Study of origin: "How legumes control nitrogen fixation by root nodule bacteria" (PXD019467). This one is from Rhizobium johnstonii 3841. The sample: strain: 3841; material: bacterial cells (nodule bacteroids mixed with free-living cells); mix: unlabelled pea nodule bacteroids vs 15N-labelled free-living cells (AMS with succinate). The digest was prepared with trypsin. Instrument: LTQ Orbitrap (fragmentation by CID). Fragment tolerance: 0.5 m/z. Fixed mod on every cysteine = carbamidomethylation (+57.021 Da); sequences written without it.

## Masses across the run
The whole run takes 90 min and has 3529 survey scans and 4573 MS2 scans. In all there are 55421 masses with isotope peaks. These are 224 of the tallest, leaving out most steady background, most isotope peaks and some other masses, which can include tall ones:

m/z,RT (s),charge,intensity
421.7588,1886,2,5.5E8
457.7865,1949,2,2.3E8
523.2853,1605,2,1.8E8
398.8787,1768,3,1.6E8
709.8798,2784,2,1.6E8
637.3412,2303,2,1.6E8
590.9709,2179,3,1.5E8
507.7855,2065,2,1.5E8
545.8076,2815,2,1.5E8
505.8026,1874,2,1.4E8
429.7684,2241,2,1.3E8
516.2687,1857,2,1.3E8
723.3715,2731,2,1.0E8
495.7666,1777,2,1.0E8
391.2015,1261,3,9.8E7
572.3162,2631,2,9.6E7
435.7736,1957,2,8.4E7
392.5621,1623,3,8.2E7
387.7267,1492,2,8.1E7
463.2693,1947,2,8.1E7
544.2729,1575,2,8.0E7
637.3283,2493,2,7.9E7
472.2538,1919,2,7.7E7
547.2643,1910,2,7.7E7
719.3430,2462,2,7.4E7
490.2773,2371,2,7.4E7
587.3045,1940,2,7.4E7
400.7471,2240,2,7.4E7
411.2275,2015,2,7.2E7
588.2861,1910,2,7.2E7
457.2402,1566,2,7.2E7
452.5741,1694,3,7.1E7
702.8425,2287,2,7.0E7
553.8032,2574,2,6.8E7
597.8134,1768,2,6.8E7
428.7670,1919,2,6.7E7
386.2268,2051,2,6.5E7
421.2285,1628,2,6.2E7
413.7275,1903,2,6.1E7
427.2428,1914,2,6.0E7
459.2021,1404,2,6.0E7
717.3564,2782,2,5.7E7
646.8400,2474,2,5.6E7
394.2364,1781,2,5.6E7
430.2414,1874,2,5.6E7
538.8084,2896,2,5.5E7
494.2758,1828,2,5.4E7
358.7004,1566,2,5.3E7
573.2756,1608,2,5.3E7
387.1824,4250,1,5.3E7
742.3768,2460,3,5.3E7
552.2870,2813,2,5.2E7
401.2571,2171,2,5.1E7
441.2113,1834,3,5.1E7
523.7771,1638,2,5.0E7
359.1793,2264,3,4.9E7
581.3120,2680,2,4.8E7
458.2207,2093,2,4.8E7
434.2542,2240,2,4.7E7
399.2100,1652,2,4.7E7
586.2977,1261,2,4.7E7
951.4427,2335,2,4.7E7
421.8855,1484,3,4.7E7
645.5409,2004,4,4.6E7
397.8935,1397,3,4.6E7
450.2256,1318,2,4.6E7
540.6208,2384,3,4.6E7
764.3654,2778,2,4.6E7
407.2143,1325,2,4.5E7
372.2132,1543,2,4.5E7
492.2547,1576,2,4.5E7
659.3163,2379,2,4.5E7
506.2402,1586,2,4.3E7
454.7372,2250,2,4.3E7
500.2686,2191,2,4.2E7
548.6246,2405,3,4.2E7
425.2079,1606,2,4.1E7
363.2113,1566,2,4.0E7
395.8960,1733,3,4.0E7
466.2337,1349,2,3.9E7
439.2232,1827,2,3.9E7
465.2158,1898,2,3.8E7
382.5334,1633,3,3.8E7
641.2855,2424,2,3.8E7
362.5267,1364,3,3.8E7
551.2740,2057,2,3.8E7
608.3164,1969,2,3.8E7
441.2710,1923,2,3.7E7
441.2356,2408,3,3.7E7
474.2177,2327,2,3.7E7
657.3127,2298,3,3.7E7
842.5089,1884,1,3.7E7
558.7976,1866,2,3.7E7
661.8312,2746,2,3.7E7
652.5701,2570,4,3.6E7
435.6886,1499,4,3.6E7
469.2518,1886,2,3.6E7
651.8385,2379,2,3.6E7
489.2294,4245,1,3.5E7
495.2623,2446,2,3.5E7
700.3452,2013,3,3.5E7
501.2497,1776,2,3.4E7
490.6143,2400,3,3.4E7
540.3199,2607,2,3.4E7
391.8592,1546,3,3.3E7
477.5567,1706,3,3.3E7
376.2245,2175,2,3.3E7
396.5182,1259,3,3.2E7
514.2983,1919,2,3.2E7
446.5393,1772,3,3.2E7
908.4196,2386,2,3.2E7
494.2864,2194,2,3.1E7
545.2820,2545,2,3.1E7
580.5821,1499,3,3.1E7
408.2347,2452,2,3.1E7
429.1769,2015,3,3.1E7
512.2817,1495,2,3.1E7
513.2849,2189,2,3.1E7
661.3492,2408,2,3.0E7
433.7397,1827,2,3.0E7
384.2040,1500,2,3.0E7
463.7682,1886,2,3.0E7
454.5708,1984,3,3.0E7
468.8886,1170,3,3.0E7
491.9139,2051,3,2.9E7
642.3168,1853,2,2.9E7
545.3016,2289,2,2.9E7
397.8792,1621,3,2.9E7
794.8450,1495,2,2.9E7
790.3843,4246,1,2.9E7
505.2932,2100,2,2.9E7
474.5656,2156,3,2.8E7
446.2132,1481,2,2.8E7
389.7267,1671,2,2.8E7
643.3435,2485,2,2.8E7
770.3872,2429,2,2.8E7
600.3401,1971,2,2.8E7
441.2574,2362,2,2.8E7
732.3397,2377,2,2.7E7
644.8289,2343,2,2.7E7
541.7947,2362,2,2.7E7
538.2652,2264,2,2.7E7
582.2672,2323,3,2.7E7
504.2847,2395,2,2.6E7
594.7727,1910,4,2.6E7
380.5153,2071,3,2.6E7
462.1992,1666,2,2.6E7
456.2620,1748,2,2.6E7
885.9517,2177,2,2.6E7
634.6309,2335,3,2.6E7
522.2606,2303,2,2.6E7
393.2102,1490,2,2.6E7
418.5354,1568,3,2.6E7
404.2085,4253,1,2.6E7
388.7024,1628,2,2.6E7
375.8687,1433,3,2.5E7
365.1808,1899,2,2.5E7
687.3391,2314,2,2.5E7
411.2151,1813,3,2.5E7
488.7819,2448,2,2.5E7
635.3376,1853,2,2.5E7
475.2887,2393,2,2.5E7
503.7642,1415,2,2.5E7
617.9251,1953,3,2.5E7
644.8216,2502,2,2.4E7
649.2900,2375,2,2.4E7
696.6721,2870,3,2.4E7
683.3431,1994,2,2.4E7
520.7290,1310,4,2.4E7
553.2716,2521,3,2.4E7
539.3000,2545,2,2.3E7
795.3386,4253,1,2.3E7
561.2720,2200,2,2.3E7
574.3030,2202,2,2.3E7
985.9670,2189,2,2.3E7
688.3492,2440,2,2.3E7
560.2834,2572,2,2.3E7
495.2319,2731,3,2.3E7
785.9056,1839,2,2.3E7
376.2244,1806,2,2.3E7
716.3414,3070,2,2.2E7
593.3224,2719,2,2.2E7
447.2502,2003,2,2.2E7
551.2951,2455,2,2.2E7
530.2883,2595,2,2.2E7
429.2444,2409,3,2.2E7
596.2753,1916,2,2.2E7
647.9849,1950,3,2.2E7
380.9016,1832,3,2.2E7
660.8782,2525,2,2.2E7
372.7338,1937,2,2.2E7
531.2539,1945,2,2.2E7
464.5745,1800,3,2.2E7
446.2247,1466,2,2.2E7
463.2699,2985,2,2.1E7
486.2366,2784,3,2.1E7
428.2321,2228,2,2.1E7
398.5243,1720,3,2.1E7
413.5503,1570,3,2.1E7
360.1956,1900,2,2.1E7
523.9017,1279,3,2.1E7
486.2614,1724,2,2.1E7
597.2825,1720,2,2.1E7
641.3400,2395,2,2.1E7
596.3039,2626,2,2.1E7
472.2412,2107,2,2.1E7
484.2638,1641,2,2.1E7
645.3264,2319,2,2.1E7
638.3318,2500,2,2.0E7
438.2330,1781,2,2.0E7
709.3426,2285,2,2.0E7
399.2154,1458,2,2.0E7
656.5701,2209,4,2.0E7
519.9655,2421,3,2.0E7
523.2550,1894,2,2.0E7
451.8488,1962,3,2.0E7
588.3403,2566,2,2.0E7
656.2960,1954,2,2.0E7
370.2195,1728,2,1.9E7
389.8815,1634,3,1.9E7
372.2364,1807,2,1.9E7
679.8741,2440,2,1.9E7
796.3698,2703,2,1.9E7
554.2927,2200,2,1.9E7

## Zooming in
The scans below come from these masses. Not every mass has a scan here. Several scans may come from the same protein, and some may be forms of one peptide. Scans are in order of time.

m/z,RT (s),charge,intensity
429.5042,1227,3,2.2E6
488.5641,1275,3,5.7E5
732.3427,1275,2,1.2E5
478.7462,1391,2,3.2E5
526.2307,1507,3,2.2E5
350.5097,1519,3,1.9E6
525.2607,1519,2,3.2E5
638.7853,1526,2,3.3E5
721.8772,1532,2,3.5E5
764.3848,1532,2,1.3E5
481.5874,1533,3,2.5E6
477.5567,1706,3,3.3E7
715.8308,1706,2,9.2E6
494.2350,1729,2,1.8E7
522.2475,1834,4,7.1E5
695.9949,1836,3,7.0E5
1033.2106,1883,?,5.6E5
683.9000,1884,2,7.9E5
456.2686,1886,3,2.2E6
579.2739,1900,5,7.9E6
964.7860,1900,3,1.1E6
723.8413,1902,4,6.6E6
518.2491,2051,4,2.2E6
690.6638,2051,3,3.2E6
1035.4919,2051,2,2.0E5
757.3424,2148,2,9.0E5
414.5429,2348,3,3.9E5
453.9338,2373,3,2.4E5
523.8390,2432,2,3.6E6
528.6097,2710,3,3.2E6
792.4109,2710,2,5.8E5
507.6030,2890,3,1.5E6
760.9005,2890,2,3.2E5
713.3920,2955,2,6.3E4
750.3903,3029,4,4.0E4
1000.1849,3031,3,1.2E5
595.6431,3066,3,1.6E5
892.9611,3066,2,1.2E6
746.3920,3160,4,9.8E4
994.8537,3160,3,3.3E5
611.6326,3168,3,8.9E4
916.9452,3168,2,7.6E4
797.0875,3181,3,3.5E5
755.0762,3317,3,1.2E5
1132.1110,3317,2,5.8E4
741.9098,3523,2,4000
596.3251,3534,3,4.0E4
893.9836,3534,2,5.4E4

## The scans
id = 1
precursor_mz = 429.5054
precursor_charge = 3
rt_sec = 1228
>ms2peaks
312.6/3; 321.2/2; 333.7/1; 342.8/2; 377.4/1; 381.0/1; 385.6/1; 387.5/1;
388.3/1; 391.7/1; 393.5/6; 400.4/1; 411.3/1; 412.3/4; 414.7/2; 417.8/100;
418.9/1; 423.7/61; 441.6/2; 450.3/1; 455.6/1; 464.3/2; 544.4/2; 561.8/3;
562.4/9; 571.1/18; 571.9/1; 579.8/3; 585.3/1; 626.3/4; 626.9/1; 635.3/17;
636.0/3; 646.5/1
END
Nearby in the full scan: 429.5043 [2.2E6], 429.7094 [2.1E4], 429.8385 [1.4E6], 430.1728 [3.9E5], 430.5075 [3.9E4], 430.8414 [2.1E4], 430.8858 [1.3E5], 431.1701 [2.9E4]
Peak annotations: no ion series assigned
What it could be: no peptide assigned

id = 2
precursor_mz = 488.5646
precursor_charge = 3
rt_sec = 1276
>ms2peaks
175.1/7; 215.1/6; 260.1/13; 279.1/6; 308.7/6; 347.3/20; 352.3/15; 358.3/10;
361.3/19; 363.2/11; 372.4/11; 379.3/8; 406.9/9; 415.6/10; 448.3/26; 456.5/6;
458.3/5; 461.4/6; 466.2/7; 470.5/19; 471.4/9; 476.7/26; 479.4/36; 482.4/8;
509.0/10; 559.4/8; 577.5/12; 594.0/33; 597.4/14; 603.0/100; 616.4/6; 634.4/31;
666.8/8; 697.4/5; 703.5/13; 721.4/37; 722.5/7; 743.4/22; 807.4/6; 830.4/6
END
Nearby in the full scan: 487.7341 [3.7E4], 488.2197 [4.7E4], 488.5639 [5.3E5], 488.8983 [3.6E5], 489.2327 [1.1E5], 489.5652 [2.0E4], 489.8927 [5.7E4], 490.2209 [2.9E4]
Peak annotations: 175.1 (y1) | 260.1 (b2) | 347.3 (y3) | 352.3 (y7-H2O++) | 361.3 (y7++) | 363.2 (b7-H2O++) | 372.4 (b7++) | 406.9 (b8-H2O++) | 415.6 (b8++) | 448.3 (y4) | 461.4 (y9++) | 509.0 (b10++) | 577.5 (y5) | 594.0 (y12-H2O++) | 603.0 (y12++) | 634.4 (y6) | 666.8 (y13++) | 721.4 (y7) | 722.5 (y7 M+1) | 743.4 (b7) | 830.4 (b8)
What it could be:
1. MKPGETVSGETGDR (confidence 0.99)
Source protein: Myoinositol catabolism protein (iolB, Q1MJ73)

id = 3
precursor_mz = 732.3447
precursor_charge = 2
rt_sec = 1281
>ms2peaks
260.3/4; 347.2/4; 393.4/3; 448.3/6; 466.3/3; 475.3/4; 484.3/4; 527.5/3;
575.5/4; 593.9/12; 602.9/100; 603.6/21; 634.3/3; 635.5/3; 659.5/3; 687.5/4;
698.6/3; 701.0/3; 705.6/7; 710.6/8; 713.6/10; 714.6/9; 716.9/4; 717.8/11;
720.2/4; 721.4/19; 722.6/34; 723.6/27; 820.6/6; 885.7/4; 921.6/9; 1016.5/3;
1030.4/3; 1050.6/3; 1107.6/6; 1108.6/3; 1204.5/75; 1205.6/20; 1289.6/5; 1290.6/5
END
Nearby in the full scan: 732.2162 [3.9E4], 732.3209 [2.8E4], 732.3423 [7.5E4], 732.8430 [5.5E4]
Same neutral mass as scan 2, at another charge and at about the same time. Recurring here: scan 2's b2, y3, y4, y6, y7 and y12++.
Peak annotations: 260.3 (b2) | 347.2 (y3) | 448.3 (y4) | 593.9 (y12-H2O++) | 602.9 (y12++) | 634.3 (y6) | 721.4 (y7) | 820.6 (y8) | 921.6 (y9) | 1016.5 (b10) | 1050.6 (y10) | 1107.6 (y11) | 1108.6 (y11 M+1) | 1204.5 (y12) | 1205.6 (y12 M+1) | 1289.6 (b13)
What it could be:
1. MKPGETVSGETGDR (confidence 0.99)
Source protein: Myoinositol catabolism protein (iolB, Q1MJ73)

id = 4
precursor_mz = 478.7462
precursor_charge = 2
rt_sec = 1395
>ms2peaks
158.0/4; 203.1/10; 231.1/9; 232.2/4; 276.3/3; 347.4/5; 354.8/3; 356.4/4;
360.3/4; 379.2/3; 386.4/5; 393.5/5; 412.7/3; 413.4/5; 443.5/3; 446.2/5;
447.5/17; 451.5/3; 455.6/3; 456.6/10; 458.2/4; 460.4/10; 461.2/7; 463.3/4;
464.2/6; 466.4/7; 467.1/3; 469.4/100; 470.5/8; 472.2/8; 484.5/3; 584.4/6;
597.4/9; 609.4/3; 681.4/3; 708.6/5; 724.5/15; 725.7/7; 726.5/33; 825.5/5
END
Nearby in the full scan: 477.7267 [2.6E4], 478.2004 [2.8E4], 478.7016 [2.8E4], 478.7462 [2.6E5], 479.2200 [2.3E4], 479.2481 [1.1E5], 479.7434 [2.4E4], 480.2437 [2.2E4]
Peak annotations: 203.1 (a2) | 231.1 (b2) | 276.3 (y2) | 360.3 (b3) | 466.4 (y4-H2O) | 469.4 (precursor-H2O++) | 484.5 (y4) | 597.4 (y5) | 681.4 (b6) | 726.5 (y6) | 825.5 (y7)
What it could be:
1. MVEIAHEK (confidence 0.99)
Source protein: Methyltransferase type 12 domain-containing protein (RL2758, Q1MFM7)

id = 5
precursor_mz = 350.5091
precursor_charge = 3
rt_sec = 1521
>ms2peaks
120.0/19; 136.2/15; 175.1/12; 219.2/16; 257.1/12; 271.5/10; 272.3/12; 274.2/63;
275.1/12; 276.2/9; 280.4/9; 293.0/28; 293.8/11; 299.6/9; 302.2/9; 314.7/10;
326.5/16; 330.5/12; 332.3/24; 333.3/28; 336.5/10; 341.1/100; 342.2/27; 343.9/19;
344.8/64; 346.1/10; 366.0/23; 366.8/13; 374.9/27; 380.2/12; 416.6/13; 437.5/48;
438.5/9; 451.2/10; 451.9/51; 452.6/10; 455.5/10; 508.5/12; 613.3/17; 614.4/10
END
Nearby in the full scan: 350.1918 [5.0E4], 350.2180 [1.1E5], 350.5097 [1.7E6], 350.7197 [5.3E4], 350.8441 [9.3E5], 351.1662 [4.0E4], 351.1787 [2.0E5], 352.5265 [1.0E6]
Peak annotations: 136.2 (immonium Y) | 175.1 (y1) | 219.2 (b2 or y3++) | 274.2 (y2) | 344.8 (precursor-H2O+++) | 451.9 (y8++) | 613.3 (b6)
What it could be:
1. FAHADAYVR (confidence 0.99)
Source protein: Methyltransferase type 12 domain-containing protein (RL2758, Q1MFM7)

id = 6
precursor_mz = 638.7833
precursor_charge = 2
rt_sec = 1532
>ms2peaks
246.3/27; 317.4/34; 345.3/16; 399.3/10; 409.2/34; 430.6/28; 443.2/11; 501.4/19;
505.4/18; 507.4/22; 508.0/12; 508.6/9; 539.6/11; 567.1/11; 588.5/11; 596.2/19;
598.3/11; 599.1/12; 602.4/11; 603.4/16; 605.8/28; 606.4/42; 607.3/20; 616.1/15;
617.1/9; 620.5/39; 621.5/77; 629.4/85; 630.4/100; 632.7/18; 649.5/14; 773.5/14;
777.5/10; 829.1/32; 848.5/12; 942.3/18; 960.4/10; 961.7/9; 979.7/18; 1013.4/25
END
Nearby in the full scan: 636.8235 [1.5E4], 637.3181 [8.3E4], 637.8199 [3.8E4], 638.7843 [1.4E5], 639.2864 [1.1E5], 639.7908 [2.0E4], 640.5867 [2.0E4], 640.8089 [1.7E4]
Peak annotations: 246.3 (y2) | 317.4 (y3) | 409.2 (y8++) | 443.2 (b4-H2O) | 501.4 (y5) | 630.4 (y6) | 960.4 (b9) | 1013.4 (b10-H2O)
What it could be:
1. ESEDGEEALAAR (confidence 0.99)
Source protein: YicC family protein (RL1562, Q1MJ03)

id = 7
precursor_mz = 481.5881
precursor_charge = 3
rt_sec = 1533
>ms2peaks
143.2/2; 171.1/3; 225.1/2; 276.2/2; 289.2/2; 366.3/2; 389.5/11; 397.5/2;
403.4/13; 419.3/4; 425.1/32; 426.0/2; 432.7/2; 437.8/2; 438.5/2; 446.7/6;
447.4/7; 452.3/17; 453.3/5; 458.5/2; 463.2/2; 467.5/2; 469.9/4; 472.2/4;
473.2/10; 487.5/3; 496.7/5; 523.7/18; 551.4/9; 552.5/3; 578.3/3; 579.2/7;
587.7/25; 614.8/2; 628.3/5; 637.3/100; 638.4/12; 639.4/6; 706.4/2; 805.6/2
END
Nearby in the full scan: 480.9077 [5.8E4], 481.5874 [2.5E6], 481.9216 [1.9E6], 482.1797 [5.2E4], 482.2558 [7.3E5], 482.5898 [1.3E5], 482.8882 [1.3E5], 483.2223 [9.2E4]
Peak annotations: 171.1 (b2) | 403.4 (b8++) | 425.1 (y11+++) | 446.7 (b9++) | 452.3 (y3) | 453.3 (y3 M+1) | 523.7 (y9++) | 551.4 (y4) | 552.5 (y4 M+1) | 587.7 (y10++) | 637.3 (y11++) | 706.4 (b7) | 805.6 (b8)
What it could be:
1. AVVQGHNVSVYNR (confidence 0.99)
Source protein: RNA binding protein (RL3032, Q1MEV4)

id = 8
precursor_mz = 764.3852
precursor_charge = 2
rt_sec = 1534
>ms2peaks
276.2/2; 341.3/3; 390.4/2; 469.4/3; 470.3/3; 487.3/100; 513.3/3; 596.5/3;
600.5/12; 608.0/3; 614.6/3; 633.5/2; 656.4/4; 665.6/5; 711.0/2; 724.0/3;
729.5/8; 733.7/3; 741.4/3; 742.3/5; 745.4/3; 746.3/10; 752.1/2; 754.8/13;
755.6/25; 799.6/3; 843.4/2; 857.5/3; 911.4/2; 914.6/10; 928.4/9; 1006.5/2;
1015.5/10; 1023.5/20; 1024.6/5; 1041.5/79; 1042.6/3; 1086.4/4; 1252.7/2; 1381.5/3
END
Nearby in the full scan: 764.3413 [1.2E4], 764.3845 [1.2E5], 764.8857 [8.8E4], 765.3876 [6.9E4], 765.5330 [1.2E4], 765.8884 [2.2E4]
Peak annotations: 276.2 (y2) | 390.4 (y3) | 469.4 (y4-H2O) | 487.3 (y4) | 513.3 (b5) | 596.5 (b6-H2O) | 600.5 (y5) | 608.0 (y11++) | 614.6 (b6) | 665.6 (y12++) | 729.5 (y6) | 755.6 (precursor-H2O++) | 799.6 (b8) | 857.5 (y7) | 911.4 (b9-NH3) | 914.6 (y8) | 928.4 (b9) | 1015.5 (y9) | 1023.5 (b10-H2O) | 1041.5 (b10) | 1042.6 (b10 M+1) | 1086.4 (y10) | 1252.7 (b12)
What it could be:
1. VVDQATGQEIPNEK (confidence 0.99)
Source protein: Polyribonucleotide nucleotidyltransferase (pnp, Q1MN44)

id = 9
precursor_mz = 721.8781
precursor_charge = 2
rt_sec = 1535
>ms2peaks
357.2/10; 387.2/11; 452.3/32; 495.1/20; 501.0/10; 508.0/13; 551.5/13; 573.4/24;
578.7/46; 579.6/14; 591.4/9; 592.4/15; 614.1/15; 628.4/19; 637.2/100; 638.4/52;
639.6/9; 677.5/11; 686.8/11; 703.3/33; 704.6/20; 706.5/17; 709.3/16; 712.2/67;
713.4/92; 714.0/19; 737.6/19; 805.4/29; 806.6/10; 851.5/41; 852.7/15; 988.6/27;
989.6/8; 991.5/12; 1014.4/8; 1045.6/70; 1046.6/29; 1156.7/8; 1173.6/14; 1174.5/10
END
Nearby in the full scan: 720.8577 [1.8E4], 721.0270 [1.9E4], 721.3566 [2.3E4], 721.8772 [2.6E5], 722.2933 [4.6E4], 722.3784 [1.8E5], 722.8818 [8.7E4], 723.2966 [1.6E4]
The same neutral mass as scan 7, at another charge and at about the same time. Shared peaks include that scan's b7, b8, y3, y4 and y11++.
Peak annotations: 452.3 (y3) | 495.1 (y8++) | 551.5 (y4) | 592.4 (b6) | 637.2 (y11++) | 638.4 (y5) | 706.5 (b7) | 737.6 (y6) | 805.4 (b8) | 806.6 (b8 M+1) | 851.5 (y7) | 852.7 (y7 M+1) | 988.6 (y8) | 989.6 (y8 M+1) | 991.5 (b10) | 1045.6 (y9) | 1046.6 (y9 M+1) | 1156.7 (y10-NH3) | 1173.6 (y10) | 1174.5 (y10 M+1)
What it could be:
1. AVVQGHNVSVYNR (confidence 0.99)
Source protein: RNA binding protein (RL3032, Q1MEV4)

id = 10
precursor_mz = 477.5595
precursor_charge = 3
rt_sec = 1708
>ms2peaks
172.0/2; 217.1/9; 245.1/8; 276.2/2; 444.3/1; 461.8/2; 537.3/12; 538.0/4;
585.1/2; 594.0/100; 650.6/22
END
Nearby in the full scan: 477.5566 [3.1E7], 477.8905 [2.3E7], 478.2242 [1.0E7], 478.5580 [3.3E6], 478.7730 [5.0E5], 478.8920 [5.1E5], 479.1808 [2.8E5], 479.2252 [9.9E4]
Peak annotations: 217.1 (a2) | 245.1 (b2) | 276.2 (y2) | 537.3 (y9++) | 594.0 (y10++) | 650.6 (y11++)
What it could be:
1. MLIDASHEEETR (confidence 0.90)
Source protein: Ribonuclease E (rne, Q1MIH4)

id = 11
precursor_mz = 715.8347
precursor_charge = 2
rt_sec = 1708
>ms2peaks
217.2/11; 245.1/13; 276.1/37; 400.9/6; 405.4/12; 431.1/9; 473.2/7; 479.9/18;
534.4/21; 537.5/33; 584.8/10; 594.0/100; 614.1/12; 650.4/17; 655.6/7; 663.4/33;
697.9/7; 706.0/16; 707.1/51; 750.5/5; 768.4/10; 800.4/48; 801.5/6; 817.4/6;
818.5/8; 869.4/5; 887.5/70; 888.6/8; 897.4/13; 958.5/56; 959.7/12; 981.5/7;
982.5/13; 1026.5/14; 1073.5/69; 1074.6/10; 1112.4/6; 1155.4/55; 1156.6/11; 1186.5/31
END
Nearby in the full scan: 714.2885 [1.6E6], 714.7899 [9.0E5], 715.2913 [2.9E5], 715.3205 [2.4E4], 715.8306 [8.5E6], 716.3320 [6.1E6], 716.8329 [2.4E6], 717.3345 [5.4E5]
Same neutral mass as scan 10, at another charge and at about the same time. The peaks in common include that scan's b2, y2, y9++, y10++ and y11++.
Peak annotations: 217.2 (a2) | 245.1 (b2) | 276.1 (y2) | 400.9 (y6++) | 405.4 (y3) | 473.2 (b4) | 479.9 (y8++) | 534.4 (y4) | 537.5 (y9++) | 584.8 (y10-H2O++) | 594.0 (y10++) | 650.4 (y11++) | 663.4 (y5) | 707.1 (precursor-H2O++) | 750.5 (b7-H2O) | 768.4 (b7) | 800.4 (y6) | 801.5 (y6 M+1) | 887.5 (y7) | 888.6 (y7 M+1) | 897.4 (b8) | 958.5 (y8) | 1026.5 (b9) | 1073.5 (y9) | 1074.6 (y9 M+1) | 1155.4 (b10) | 1156.6 (b10 M+1) | 1186.5 (y10)
What it could be:
1. MLIDASHEEETR (confidence 0.99)
Source protein: Ribonuclease E (rne, Q1MIH4)

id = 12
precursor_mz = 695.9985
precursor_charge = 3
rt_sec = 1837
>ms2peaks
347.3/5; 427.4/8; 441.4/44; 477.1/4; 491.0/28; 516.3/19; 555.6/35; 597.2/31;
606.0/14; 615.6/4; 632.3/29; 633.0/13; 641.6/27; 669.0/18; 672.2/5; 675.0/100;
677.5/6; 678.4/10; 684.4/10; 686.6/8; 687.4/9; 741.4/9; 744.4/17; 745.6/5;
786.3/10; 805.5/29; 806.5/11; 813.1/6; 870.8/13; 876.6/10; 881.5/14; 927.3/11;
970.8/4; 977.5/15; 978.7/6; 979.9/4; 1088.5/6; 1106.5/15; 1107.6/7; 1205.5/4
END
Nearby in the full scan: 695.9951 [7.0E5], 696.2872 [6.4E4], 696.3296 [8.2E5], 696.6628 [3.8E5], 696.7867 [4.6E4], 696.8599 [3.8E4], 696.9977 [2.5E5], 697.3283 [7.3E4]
Peak annotations: 347.3 (y3) | 441.4 (b7++) | 491.0 (b8++) | 516.3 (b4) | 555.6 (b9++) | 606.0 (b10++ or y16+++) | 615.6 (b5) | 632.3 (b11-H2O++) | 641.6 (b11++) | 672.2 (y12++) | 744.4 (b6) | 745.6 (b6 M+1) | 786.3 (y14++) | 805.5 (y7) | 806.5 (y7 M+1) | 813.1 (b14++) | 870.8 (b15++) | 876.6 (y8) | 881.5 (b7) | 927.3 (b16++) | 970.8 (b17++) | 977.5 (y9) | 978.7 (y9 M+1) | 1106.5 (y10) | 1107.6 (y10 M+1)
What it could be:
1. RDEDVEHVETAPM[Oxidation]VDLSK (confidence 0.99)
Source protein: Ribonuclease E (rne, Q1MIH4)

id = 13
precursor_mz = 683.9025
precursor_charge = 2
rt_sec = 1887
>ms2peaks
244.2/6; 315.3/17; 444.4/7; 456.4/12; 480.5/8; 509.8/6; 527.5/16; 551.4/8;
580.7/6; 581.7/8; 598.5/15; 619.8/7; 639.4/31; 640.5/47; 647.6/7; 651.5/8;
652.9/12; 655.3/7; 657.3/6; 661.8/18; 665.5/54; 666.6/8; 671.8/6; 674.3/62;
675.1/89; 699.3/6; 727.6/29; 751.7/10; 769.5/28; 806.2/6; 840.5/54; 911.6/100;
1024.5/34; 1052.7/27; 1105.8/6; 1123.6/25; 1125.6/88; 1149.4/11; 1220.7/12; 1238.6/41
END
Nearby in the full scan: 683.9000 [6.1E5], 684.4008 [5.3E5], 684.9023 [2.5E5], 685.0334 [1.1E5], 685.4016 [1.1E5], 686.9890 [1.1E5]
Peak annotations: 244.2 (y2) | 315.3 (y3 or a3) | 444.4 (y4) | 456.4 (b4) | 527.5 (b5) | 580.7 (b6-H2O) | 598.5 (b6) | 619.8 (y12++) | 640.5 (y6) | 675.1 (precursor-H2O++) | 727.6 (b7) | 769.5 (y7) | 840.5 (y8) | 911.6 (y9) | 1024.5 (y10) | 1052.7 (b10) | 1105.8 (b11-H2O) | 1123.6 (b11) | 1125.6 (y11) | 1220.7 (b12) | 1238.6 (y12)
What it could be:
1. KITIAAEPVEAPK (confidence 0.99)
Source protein: Heat shock protein A (ibpA, Q1MBV5)

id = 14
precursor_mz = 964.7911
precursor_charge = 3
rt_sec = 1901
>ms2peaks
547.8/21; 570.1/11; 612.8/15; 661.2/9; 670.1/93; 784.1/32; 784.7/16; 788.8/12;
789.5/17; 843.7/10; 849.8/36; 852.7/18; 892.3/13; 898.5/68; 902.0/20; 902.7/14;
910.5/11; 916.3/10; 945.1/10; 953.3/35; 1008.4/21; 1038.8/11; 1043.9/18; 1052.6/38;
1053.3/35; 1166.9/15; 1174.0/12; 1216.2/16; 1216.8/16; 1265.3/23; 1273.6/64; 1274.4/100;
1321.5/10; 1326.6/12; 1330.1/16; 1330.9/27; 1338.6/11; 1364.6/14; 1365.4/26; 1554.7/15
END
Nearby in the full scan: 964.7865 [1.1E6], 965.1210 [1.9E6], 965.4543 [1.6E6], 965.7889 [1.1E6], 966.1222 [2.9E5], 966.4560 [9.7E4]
Compared with scan 12, this peptide measures about 806.38 Da heavier. Shifted by that mass, divided by the ion's charge: scan 12's b14++ to 1216.2 (b21++ here), b15++ to 1273.6 (b22++ here), b16++ to 1330.1 (b23++ here).
Peak annotations: 547.8 (b9++) | 612.8 (b10++) | 670.1 (b11++) | 784.1 (b13++) | 788.8 (y20+++) | 789.5 (y7) | 849.8 (b22+++) | 852.7 (b14++) | 898.5 (y23+++) | 902.0 (b15++) | 916.3 (b24+++) | 1052.6 (b18++) | 1166.9 (b20++) | 1216.2 (b21++) | 1273.6 (b22++) | 1326.6 (y12) | 1330.1 (b23++) | 1338.6 (b11) | 1364.6 (b24-H2O++) | 1554.7 (y14)
What it could be:
1. AEAEEHRRDEDVEHVETAPMVDLSK (confidence 0.90)
Source protein: Ribonuclease E (rne, Q1MIH4)

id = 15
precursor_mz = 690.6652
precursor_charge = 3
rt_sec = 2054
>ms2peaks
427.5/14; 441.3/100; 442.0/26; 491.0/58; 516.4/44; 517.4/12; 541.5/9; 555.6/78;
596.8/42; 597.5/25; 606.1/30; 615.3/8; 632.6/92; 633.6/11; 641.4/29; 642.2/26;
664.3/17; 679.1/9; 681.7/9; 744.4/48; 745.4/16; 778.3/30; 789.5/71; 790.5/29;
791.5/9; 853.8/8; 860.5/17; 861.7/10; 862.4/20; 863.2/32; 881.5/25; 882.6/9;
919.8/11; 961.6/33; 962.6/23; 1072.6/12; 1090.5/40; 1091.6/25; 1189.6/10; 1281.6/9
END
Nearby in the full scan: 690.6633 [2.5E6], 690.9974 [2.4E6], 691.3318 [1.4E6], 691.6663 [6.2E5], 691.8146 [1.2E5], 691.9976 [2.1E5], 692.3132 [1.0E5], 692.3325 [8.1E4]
Compared with scan 12, the neutral mass is about 16.00 Da lighter. Recurring here: that scan's b4, b5, b6, b7, b7++, b8++, b9++ and b11++. Moved by the same mass, divided by the ion's charge: scan 12's b15++ to 862.4, y7 to 789.5, y8 to 860.5, y9 to 961.6, y10 to 1090.5.
Peak annotations: 441.3 (b7++) | 491.0 (b8++) | 516.4 (b4) | 517.4 (b4 M+1) | 555.6 (b9++) | 596.8 (b10-H2O++) | 606.1 (b10++) | 615.3 (b5) | 632.6 (b11-H2O++) | 641.4 (b11++) | 664.3 (y12++) | 744.4 (b6) | 745.4 (b6 M+1) | 778.3 (y14++) | 789.5 (y7) | 790.5 (y7 M+1) | 860.5 (y8) | 861.7 (y8 M+1) | 862.4 (b15++) | 881.5 (b7) | 882.6 (b7 M+1) | 961.6 (y9) | 1090.5 (y10) | 1189.6 (y11) | 1281.6 (b11)
What it could be:
1. RDEDVEHVETAPMVDLSK (confidence 0.99)
Source protein: Ribonuclease E (rne, Q1MIH4)

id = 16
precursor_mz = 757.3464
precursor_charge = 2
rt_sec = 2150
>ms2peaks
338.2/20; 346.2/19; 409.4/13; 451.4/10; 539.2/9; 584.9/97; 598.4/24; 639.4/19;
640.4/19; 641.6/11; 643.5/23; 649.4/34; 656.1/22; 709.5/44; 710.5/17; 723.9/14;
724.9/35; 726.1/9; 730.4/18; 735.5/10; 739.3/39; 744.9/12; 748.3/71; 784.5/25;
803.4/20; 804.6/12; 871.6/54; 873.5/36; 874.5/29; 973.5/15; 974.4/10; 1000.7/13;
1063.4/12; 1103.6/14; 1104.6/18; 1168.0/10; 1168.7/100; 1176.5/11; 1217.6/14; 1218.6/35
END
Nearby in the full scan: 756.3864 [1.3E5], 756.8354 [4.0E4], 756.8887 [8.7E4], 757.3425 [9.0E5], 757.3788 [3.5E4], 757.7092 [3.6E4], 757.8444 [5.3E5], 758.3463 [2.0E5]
Peak annotations: 338.2 (y2) | 346.2 (b3) | 451.4 (y3) | 584.9 (y10++) | 598.4 (y4) | 640.4 (y11-H2O++) | 643.5 (b6) | 649.4 (y11++) | 709.5 (y5-H2O) | 730.4 (b7) | 748.3 (precursor-H2O++) | 784.5 (y6) | 871.6 (y7) | 1000.7 (y8) | 1063.4 (b10) | 1168.7 (y10) | 1176.5 (b11)
What it could be:
1. SEEPAESGEFLYR (confidence 0.99)
Source protein: Heat shock protein A (ibpA, Q1MBV5)

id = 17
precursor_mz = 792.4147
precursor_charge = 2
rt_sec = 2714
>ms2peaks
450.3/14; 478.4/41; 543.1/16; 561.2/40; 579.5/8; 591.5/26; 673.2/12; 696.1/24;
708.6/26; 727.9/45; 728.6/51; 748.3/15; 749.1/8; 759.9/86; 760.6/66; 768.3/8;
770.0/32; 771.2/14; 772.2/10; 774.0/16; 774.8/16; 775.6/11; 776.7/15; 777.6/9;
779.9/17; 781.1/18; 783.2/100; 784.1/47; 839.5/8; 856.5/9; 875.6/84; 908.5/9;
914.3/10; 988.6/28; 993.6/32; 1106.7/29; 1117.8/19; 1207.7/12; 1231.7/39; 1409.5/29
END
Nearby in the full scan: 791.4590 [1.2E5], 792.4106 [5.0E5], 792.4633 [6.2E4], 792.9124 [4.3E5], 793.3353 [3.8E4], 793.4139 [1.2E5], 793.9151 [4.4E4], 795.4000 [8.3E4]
Peak annotations: 450.3 (b5-NH3) | 478.4 (y4) | 579.5 (b6-NH3) | 591.5 (y5) | 673.2 (y11++) | 708.6 (y12++) | 728.6 (y6) | 783.2 (precursor-H2O++) | 839.5 (b8-NH3) | 856.5 (b8) | 875.6 (y7) | 988.6 (y8) | 993.6 (b9) | 1106.7 (b10) | 1117.8 (y9) | 1207.7 (b11) | 1231.7 (y10)
What it could be:
1. PAALNEIFHITSDR (confidence 0.99)
Source protein: RNA binding protein (RL3032, Q1MEV4)

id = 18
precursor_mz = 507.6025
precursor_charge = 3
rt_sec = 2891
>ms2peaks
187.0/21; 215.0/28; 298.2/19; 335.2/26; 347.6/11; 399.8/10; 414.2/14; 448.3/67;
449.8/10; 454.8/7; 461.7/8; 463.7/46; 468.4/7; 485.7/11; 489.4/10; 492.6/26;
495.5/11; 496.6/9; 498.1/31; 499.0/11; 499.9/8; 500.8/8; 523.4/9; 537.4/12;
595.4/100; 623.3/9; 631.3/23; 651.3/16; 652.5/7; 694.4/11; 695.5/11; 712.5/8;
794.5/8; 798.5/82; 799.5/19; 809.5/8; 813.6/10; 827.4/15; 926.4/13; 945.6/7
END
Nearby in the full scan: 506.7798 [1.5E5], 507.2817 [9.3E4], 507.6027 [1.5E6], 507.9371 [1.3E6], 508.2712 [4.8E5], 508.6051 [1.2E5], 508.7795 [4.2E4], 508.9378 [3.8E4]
Peak annotations: 298.2 (y4++) | 335.2 (y2) | 414.2 (b7++) | 448.3 (y3) | 454.8 (b8-H2O++) | 461.7 (y7++) | 463.7 (b8++) | 537.4 (b9++) | 595.4 (y4) | 631.3 (y10++) | 694.4 (y5) | 695.5 (y11++) | 712.5 (b6) | 809.5 (y6) | 827.4 (b7) | 926.4 (b8)
What it could be:
1. MKPLELDVFLCR (confidence 0.99)
Source protein: Hydroxyacylglutathione hydrolase (gloB, Q1MB56)

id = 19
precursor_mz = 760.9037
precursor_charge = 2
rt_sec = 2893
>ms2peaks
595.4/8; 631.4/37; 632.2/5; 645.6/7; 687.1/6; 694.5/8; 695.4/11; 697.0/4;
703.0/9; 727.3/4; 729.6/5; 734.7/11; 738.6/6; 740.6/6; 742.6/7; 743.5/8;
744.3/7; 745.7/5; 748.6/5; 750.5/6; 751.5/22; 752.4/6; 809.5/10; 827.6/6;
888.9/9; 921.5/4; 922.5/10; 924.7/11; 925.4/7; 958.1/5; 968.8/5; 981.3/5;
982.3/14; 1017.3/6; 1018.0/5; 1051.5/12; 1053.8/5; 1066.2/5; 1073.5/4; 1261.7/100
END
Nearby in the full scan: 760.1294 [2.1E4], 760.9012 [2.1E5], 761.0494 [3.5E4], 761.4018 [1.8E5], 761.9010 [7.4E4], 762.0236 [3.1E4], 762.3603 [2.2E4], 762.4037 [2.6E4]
Same neutral mass as scan 18, in a different charge state and at about the same time. The peaks in common include that scan's b7, y4, y6 and y10++.
Peak annotations: 595.4 (y4) | 631.4 (y10++) | 695.4 (b6-NH3 or y11++) | 809.5 (y6) | 827.6 (b7) | 922.5 (y7) | 1051.5 (y8) | 1073.5 (b9) | 1261.7 (y10)
What it could be:
1. MKPLELDVFLCR (confidence 0.99)
Source protein: Hydroxyacylglutathione hydrolase (gloB, Q1MB56)

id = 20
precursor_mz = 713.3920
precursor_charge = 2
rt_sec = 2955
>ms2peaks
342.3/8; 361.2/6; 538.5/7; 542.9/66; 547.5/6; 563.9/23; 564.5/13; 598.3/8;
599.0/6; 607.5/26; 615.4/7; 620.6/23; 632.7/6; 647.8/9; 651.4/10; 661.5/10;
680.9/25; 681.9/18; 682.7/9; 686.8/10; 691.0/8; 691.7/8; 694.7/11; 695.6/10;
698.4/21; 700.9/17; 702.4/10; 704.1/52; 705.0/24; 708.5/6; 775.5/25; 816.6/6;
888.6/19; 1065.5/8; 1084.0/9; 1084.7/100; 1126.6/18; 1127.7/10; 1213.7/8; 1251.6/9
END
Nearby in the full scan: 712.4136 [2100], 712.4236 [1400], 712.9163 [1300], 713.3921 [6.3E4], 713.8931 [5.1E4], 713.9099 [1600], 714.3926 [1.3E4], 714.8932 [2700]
Peak annotations: 342.3 (b3) | 361.2 (y2) | 538.5 (b5) | 542.9 (y8++) | 547.5 (y3) | 607.5 (y9++) | 651.4 (b6) | 661.5 (y4) | 704.1 (precursor-H2O++) | 775.5 (y5) | 888.6 (y6) | 1065.5 (b9) | 1084.7 (y8) | 1213.7 (y9) | 1251.6 (b10)
What it could be:
1. VLEPVINNWWR (confidence 0.99)
Source protein: Non-heme chloroperoxidase (cpo1, Q1MF17)

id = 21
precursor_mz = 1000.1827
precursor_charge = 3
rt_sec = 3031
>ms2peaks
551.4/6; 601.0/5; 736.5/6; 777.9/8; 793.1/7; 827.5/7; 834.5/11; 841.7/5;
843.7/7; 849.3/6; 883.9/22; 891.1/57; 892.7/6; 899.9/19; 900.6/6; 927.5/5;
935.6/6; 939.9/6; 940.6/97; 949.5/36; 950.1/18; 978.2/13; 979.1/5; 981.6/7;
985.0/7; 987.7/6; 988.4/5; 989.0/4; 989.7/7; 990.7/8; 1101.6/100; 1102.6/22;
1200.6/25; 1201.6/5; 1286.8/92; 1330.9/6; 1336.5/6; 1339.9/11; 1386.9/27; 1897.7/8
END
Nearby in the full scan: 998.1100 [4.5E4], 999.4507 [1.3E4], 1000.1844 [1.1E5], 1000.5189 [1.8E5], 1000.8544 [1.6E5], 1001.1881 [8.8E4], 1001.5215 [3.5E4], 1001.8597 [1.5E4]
Peak annotations: 551.4 (y11++) | 601.0 (y12++) | 827.5 (y16-H2O++) | 834.5 (b15-H2O++) | 899.9 (b16++) | 940.6 (b17-H2O++) | 949.5 (b17++) | 989.0 (b18-H2O++) | 1101.6 (y11) | 1102.6 (y11 M+1) | 1200.6 (y12) | 1201.6 (y12 M+1) | 1286.8 (y24++) | 1336.5 (y25++) | 1339.9 (b25++) | 1386.9 (y26++) | 1897.7 (b17)
What it could be:
1. IITVPTFVM[Oxidation]HGDDDQIVPIADSALLSSK (confidence 0.90)
Source protein: Non-heme chloroperoxidase (cpo1, Q1MF17)

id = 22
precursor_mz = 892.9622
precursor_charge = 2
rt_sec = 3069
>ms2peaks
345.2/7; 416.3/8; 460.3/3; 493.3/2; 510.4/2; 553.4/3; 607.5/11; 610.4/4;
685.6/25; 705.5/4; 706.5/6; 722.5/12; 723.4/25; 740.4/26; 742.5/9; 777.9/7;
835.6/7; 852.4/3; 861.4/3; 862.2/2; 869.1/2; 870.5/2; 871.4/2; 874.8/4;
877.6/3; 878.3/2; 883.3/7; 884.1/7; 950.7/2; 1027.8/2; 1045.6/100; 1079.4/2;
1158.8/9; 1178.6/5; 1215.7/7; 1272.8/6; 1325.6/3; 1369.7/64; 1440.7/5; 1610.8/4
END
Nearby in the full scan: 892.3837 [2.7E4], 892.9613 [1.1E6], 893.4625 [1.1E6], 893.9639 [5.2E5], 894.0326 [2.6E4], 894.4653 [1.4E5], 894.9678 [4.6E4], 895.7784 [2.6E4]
Peak annotations: 345.2 (y3) | 416.3 (b4) | 460.3 (y4) | 553.4 (b6-NH3) | 607.5 (y5) | 610.4 (b7-NH3) | 685.6 (y13++) | 706.5 (y6) | 722.5 (b8-H2O) | 723.4 (b8-NH3) | 740.4 (b8) | 742.5 (y14++) | 777.9 (y15++) | 835.6 (y7) | 884.1 (precursor-H2O++) | 950.7 (b10) | 1027.8 (y9-H2O) | 1045.6 (y9) | 1079.4 (b11) | 1158.8 (y10) | 1178.6 (b12) | 1215.7 (y11) | 1272.8 (y12) | 1325.6 (b13) | 1369.7 (y13) | 1440.7 (b14) | 1610.8 (b16)
What it could be:
1. TEANPGGLPIEVFDGLR (confidence 0.99)
Source protein: Non-heme chloroperoxidase (cpo1, Q1MF17)

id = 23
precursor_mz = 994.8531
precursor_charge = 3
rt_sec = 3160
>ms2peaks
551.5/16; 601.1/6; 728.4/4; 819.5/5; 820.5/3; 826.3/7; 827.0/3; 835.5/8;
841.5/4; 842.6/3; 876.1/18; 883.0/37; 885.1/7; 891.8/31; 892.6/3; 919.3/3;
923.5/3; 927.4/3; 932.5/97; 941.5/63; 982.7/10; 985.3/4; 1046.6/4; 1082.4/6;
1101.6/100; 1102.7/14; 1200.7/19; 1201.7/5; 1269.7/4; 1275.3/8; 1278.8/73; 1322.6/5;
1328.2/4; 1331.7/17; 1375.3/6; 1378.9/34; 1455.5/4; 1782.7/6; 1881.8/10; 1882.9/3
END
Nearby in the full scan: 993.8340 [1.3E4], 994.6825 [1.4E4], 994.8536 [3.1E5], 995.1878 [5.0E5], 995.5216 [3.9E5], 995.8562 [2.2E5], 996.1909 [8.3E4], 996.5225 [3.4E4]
Compared with scan 21, the neutral mass is about 15.99 Da lighter. Shared peaks include scan 21's y11, y11++, y12 and y12++. Shifted by that mass, divided by the ion's charge: that scan's b16++ to 891.8, b17 to 1881.8, b17++ to 941.5, b25++ to 1331.7, y24++ to 1278.8.
Peak annotations: 551.5 (y11++) | 601.1 (y12++) | 835.5 (b15++) | 883.0 (b16-H2O++) | 885.1 (y17-H2O++) | 891.8 (b16++) | 932.5 (b17-H2O++) | 941.5 (b17++) | 982.7 (y19-NH3++) | 1046.6 (b19++) | 1082.4 (b20++) | 1101.6 (y11) | 1102.7 (y11 M+1) | 1200.7 (y12) | 1201.7 (y12 M+1) | 1269.7 (y24-H2O++) | 1275.3 (b24++) | 1278.8 (y24++) | 1322.6 (b25-H2O++) | 1328.2 (y25++) | 1331.7 (b25++) | 1375.3 (b26++) | 1378.9 (y26++) | 1782.7 (b16) | 1881.8 (b17) | 1882.9 (b17 M+1)
What it could be:
1. IITVPTFVMHGDDDQIVPIADSALLSSK (confidence 0.90)
Source protein: Non-heme chloroperoxidase (cpo1, Q1MF17)

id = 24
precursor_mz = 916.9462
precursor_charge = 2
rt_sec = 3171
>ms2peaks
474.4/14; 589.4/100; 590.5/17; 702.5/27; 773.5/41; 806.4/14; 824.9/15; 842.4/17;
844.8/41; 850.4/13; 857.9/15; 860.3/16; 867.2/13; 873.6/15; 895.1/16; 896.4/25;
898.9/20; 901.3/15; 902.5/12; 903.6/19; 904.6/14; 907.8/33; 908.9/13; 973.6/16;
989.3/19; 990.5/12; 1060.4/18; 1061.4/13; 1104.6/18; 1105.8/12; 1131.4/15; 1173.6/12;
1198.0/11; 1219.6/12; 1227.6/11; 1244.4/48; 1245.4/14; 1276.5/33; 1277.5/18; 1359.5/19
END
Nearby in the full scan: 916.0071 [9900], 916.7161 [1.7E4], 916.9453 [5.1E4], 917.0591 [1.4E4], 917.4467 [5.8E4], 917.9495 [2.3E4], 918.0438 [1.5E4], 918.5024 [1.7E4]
Peak annotations: 474.4 (y3) | 589.4 (y4) | 590.5 (y4 M+1) | 702.5 (y5) | 773.5 (y6) | 824.9 (y15++) | 842.4 (b9-H2O) | 860.3 (b9) | 907.8 (precursor-H2O++) | 973.6 (y8) | 989.3 (b10) | 990.5 (b10 M+1) | 1060.4 (b11) | 1061.4 (b11 M+1) | 1104.6 (y9) | 1131.4 (b12) | 1219.6 (y10) | 1244.4 (b13) | 1245.4 (b13 M+1) | 1276.5 (y11) | 1277.5 (y11 M+1) | 1359.5 (b14)
What it could be:
1. ALAETAGDMEAAIDWLR (confidence 0.99)
Source protein: Elongation factor Ts (tsf, Q1MH53)

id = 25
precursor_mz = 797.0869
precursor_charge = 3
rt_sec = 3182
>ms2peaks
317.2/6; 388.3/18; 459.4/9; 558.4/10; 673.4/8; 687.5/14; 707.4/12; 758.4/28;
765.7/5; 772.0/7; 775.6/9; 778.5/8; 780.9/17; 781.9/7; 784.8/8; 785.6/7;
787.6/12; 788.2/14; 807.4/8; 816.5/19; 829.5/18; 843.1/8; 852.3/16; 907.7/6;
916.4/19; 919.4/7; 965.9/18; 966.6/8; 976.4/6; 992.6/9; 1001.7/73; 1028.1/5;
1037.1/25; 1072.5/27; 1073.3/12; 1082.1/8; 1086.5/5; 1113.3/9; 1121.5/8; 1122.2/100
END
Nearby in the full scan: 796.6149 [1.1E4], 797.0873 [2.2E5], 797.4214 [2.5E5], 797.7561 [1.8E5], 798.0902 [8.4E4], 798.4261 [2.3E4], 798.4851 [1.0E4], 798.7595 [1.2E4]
Peak annotations: 317.2 (y3) | 388.3 (y4) | 459.4 (y5) | 558.4 (y6) | 687.5 (y7) | 707.4 (b13++) | 758.4 (y8) | 772.0 (b14-H2O++) | 780.9 (b14++ or y15-H2O++) | 807.4 (b15-H2O++) | 816.5 (b15++) | 829.5 (y9) | 843.1 (b16-H2O++) | 852.3 (b16++) | 907.7 (b17-H2O++) | 916.4 (b17++) | 965.9 (b18++) | 992.6 (b19-H2O++) | 1001.7 (b19++) | 1028.1 (b20-H2O++) | 1037.1 (b20++) | 1072.5 (b21++) | 1082.1 (y21++) | 1113.3 (b22-H2O++) | 1122.2 (b22++)
What it could be:
1. LLLGEGVEKEETDFAAEVAAAVK (confidence 0.99)
Source protein: Elongation factor Ts (tsf, Q1MH53)

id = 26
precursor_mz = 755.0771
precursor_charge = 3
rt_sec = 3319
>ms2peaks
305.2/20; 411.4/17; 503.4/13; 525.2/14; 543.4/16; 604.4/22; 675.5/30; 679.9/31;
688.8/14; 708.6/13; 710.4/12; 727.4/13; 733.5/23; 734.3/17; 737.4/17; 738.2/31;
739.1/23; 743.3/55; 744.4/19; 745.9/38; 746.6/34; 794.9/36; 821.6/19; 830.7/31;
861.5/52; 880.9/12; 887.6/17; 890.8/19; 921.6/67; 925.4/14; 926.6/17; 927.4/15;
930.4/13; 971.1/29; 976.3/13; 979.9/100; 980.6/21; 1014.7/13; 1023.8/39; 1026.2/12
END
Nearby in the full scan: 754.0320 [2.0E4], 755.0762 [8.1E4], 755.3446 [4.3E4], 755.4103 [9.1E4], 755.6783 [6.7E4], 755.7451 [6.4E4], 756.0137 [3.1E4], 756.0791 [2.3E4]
Peak annotations: 305.2 (y3) | 503.4 (y5) | 525.2 (b6-NH3) | 604.4 (y6) | 675.5 (y7) | 679.9 (b14-H2O++) | 688.8 (b14++) | 738.2 (b15++) | 794.9 (b16++) | 821.6 (b17-H2O++) | 830.7 (b17++) | 861.5 (y17++) | 887.6 (y9) | 921.6 (b19-H2O++) | 971.1 (b20-H2O++) | 979.9 (b20++) | 1014.7 (b21-H2O++) | 1023.8 (b21++)
What it could be:
1. QADGAVLATYGETVVLATVVSAK (confidence 0.90)
Source protein: Polyribonucleotide nucleotidyltransferase (pnp, Q1MN44)

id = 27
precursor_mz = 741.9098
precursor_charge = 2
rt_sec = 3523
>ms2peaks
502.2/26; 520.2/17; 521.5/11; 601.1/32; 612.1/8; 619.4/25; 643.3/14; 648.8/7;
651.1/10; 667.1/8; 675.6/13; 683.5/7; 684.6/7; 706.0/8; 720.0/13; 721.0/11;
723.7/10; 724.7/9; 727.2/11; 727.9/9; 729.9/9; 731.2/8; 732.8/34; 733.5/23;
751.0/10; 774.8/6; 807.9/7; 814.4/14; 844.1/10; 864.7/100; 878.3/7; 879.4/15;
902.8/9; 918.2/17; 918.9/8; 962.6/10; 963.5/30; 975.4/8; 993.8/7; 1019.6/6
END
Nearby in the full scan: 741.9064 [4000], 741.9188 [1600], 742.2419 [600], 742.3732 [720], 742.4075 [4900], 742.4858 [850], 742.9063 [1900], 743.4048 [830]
Peak annotations: 502.2 (b5-H2O) | 520.2 (b5) | 619.4 (b6) | 648.8 (y12++) | 732.8 (precursor-H2O++) | 864.7 (y8) | 962.6 (b9) | 963.5 (y9) | 1019.6 (b10)
What it could be:
1. SVDFAVPFVGLFGK (confidence 0.80)
Source protein: RNA binding protein (RL3032, Q1MEV4), if the peptide is right

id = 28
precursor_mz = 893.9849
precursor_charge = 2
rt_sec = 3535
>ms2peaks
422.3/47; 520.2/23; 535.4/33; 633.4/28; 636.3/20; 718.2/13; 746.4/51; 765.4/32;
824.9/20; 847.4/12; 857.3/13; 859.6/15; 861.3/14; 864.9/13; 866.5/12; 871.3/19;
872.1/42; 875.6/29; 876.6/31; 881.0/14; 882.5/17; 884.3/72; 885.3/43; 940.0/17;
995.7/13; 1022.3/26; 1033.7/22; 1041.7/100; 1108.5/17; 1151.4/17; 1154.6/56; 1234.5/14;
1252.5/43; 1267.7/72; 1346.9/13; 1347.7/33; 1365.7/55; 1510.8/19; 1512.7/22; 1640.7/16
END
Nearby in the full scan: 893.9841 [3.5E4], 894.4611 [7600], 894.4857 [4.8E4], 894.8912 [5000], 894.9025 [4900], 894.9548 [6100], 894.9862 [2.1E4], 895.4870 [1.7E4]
Peak annotations: 422.3 (y3) | 520.2 (b5) | 535.4 (y4) | 633.4 (b6) | 636.3 (y5) | 746.4 (b7) | 765.4 (y6) | 875.6 (b8-H2O) | 1041.7 (y8) | 1154.6 (y9) | 1252.5 (b11) | 1267.7 (y10) | 1347.7 (b12-H2O) | 1365.7 (b12) | 1510.8 (y13) | 1512.7 (b13)
What it could be:
1. YISGVILFEETLFQK (confidence 0.99)
Source protein: Fructose-bisphosphate aldolase (RL4012, Q1MC30)

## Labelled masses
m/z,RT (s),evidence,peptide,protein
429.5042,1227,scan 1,unknown,-
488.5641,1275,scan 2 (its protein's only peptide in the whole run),MKPGETVSGETGDR,iolB (rests on one peptide)
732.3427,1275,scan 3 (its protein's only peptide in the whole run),MKPGETVSGETGDR,iolB (rests on one peptide)
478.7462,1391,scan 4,MVEIAHEK,Methyltransferase type 12 domain-containing protein (Q1MFM7)
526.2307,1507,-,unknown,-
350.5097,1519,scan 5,FAHADAYVR,Methyltransferase type 12 domain-containing protein (Q1MFM7)
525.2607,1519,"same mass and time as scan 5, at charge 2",FAHADAYVR,Methyltransferase type 12 domain-containing protein (Q1MFM7)
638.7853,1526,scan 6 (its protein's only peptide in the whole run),ESEDGEEALAAR,YicC family protein (Q1MJ03) (rests on one peptide)
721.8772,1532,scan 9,AVVQGHNVSVYNR,RNA binding protein (Q1MEV4)
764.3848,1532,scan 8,VVDQATGQEIPNEK,pnp
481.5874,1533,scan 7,AVVQGHNVSVYNR,RNA binding protein (Q1MEV4)
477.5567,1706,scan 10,MLIDASHEEETR,rne
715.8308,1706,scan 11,MLIDASHEEETR,rne
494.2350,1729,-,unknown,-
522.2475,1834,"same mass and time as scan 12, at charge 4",RDEDVEHVETAPM[Oxidation]VDLSK,rne
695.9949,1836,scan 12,RDEDVEHVETAPM[Oxidation]VDLSK,rne
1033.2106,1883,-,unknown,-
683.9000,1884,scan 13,KITIAAEPVEAPK,ibpA
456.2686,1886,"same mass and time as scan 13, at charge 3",KITIAAEPVEAPK,ibpA
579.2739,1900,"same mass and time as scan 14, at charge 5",AEAEEHRRDEDVEHVETAPMVDLSK,rne
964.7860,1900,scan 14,AEAEEHRRDEDVEHVETAPMVDLSK,rne
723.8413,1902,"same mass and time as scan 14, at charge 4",AEAEEHRRDEDVEHVETAPMVDLSK,rne
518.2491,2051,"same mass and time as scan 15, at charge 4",RDEDVEHVETAPMVDLSK,rne
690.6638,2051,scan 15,RDEDVEHVETAPMVDLSK,rne
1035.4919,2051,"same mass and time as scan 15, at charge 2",RDEDVEHVETAPMVDLSK,rne
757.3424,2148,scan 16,SEEPAESGEFLYR,ibpA
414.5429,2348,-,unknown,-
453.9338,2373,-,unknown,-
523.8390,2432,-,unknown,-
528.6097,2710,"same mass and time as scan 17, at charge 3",PAALNEIFHITSDR,RNA binding protein (Q1MEV4)
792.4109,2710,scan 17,PAALNEIFHITSDR,RNA binding protein (Q1MEV4)
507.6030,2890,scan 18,MKPLELDVFLCR,gloB
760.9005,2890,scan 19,MKPLELDVFLCR,gloB
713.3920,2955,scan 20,VLEPVINNWWR,cpo1
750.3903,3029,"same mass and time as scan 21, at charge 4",IITVPTFVM[Oxidation]HGDDDQIVPIADSALLSSK,cpo1
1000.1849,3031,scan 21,IITVPTFVM[Oxidation]HGDDDQIVPIADSALLSSK,cpo1
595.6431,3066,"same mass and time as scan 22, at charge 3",TEANPGGLPIEVFDGLR,cpo1
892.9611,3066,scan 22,TEANPGGLPIEVFDGLR,cpo1
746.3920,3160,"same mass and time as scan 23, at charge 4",IITVPTFVMHGDDDQIVPIADSALLSSK,cpo1
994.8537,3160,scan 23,IITVPTFVMHGDDDQIVPIADSALLSSK,cpo1
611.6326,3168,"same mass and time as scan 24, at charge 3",ALAETAGDMEAAIDWLR,tsf
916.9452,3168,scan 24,ALAETAGDMEAAIDWLR,tsf
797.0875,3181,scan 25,LLLGEGVEKEETDFAAEVAAAVK,tsf
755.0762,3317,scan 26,QADGAVLATYGETVVLATVVSAK,pnp
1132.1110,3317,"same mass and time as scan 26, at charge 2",QADGAVLATYGETVVLATVVSAK,pnp
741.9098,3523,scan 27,SVDFAVPFVGLFGK (uncertain),"RNA binding protein (Q1MEV4), if the peptide is right"
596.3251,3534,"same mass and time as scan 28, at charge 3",YISGVILFEETLFQK,Fructose-bisphosphate aldolase (Q1MC30)
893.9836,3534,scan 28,YISGVILFEETLFQK,Fructose-bisphosphate aldolase (Q1MC30)

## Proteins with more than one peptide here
- Scans 4 and 5: 2 peptides of Methyltransferase type 12 domain-containing protein (RL2758, Q1MFM7). These scans cover residues 150-157 and 237-245 of its 282 residues.
- Scans 7, 9 and 17: 2 peptides of RNA binding protein (RL3032, Q1MEV4). These scans cover residues 48-60 and 231-244 of its 352 residues. Scan 27 may belong here too.
- Scans 8 and 26: 2 peptides of Polyribonucleotide nucleotidyltransferase (pnp, Q1MN44). These scans cover residues 26-48 and 692-705 of its 712 residues.
- Scans 10, 11, 12, 14 and 15: 3 peptides of Ribonuclease E (rne, Q1MIH4). These scans cover residues 5-16 and 92-116 of its 957 residues.
- Scans 13 and 16: 2 peptides of Heat shock protein A (ibpA, Q1MBV5). These scans cover residues 78-90 and 135-147 of its 156 residues.
- Scans 20, 21, 22 and 23: 3 peptides of Non-heme chloroperoxidase (cpo1, Q1MF17). These scans cover residues 133-149, 178-188 and 216-243 of its 278 residues.
- Scans 24 and 25: 2 peptides of Elongation factor Ts (tsf, Q1MH53). These scans cover residues 26-42 and 285-307 of its 308 residues.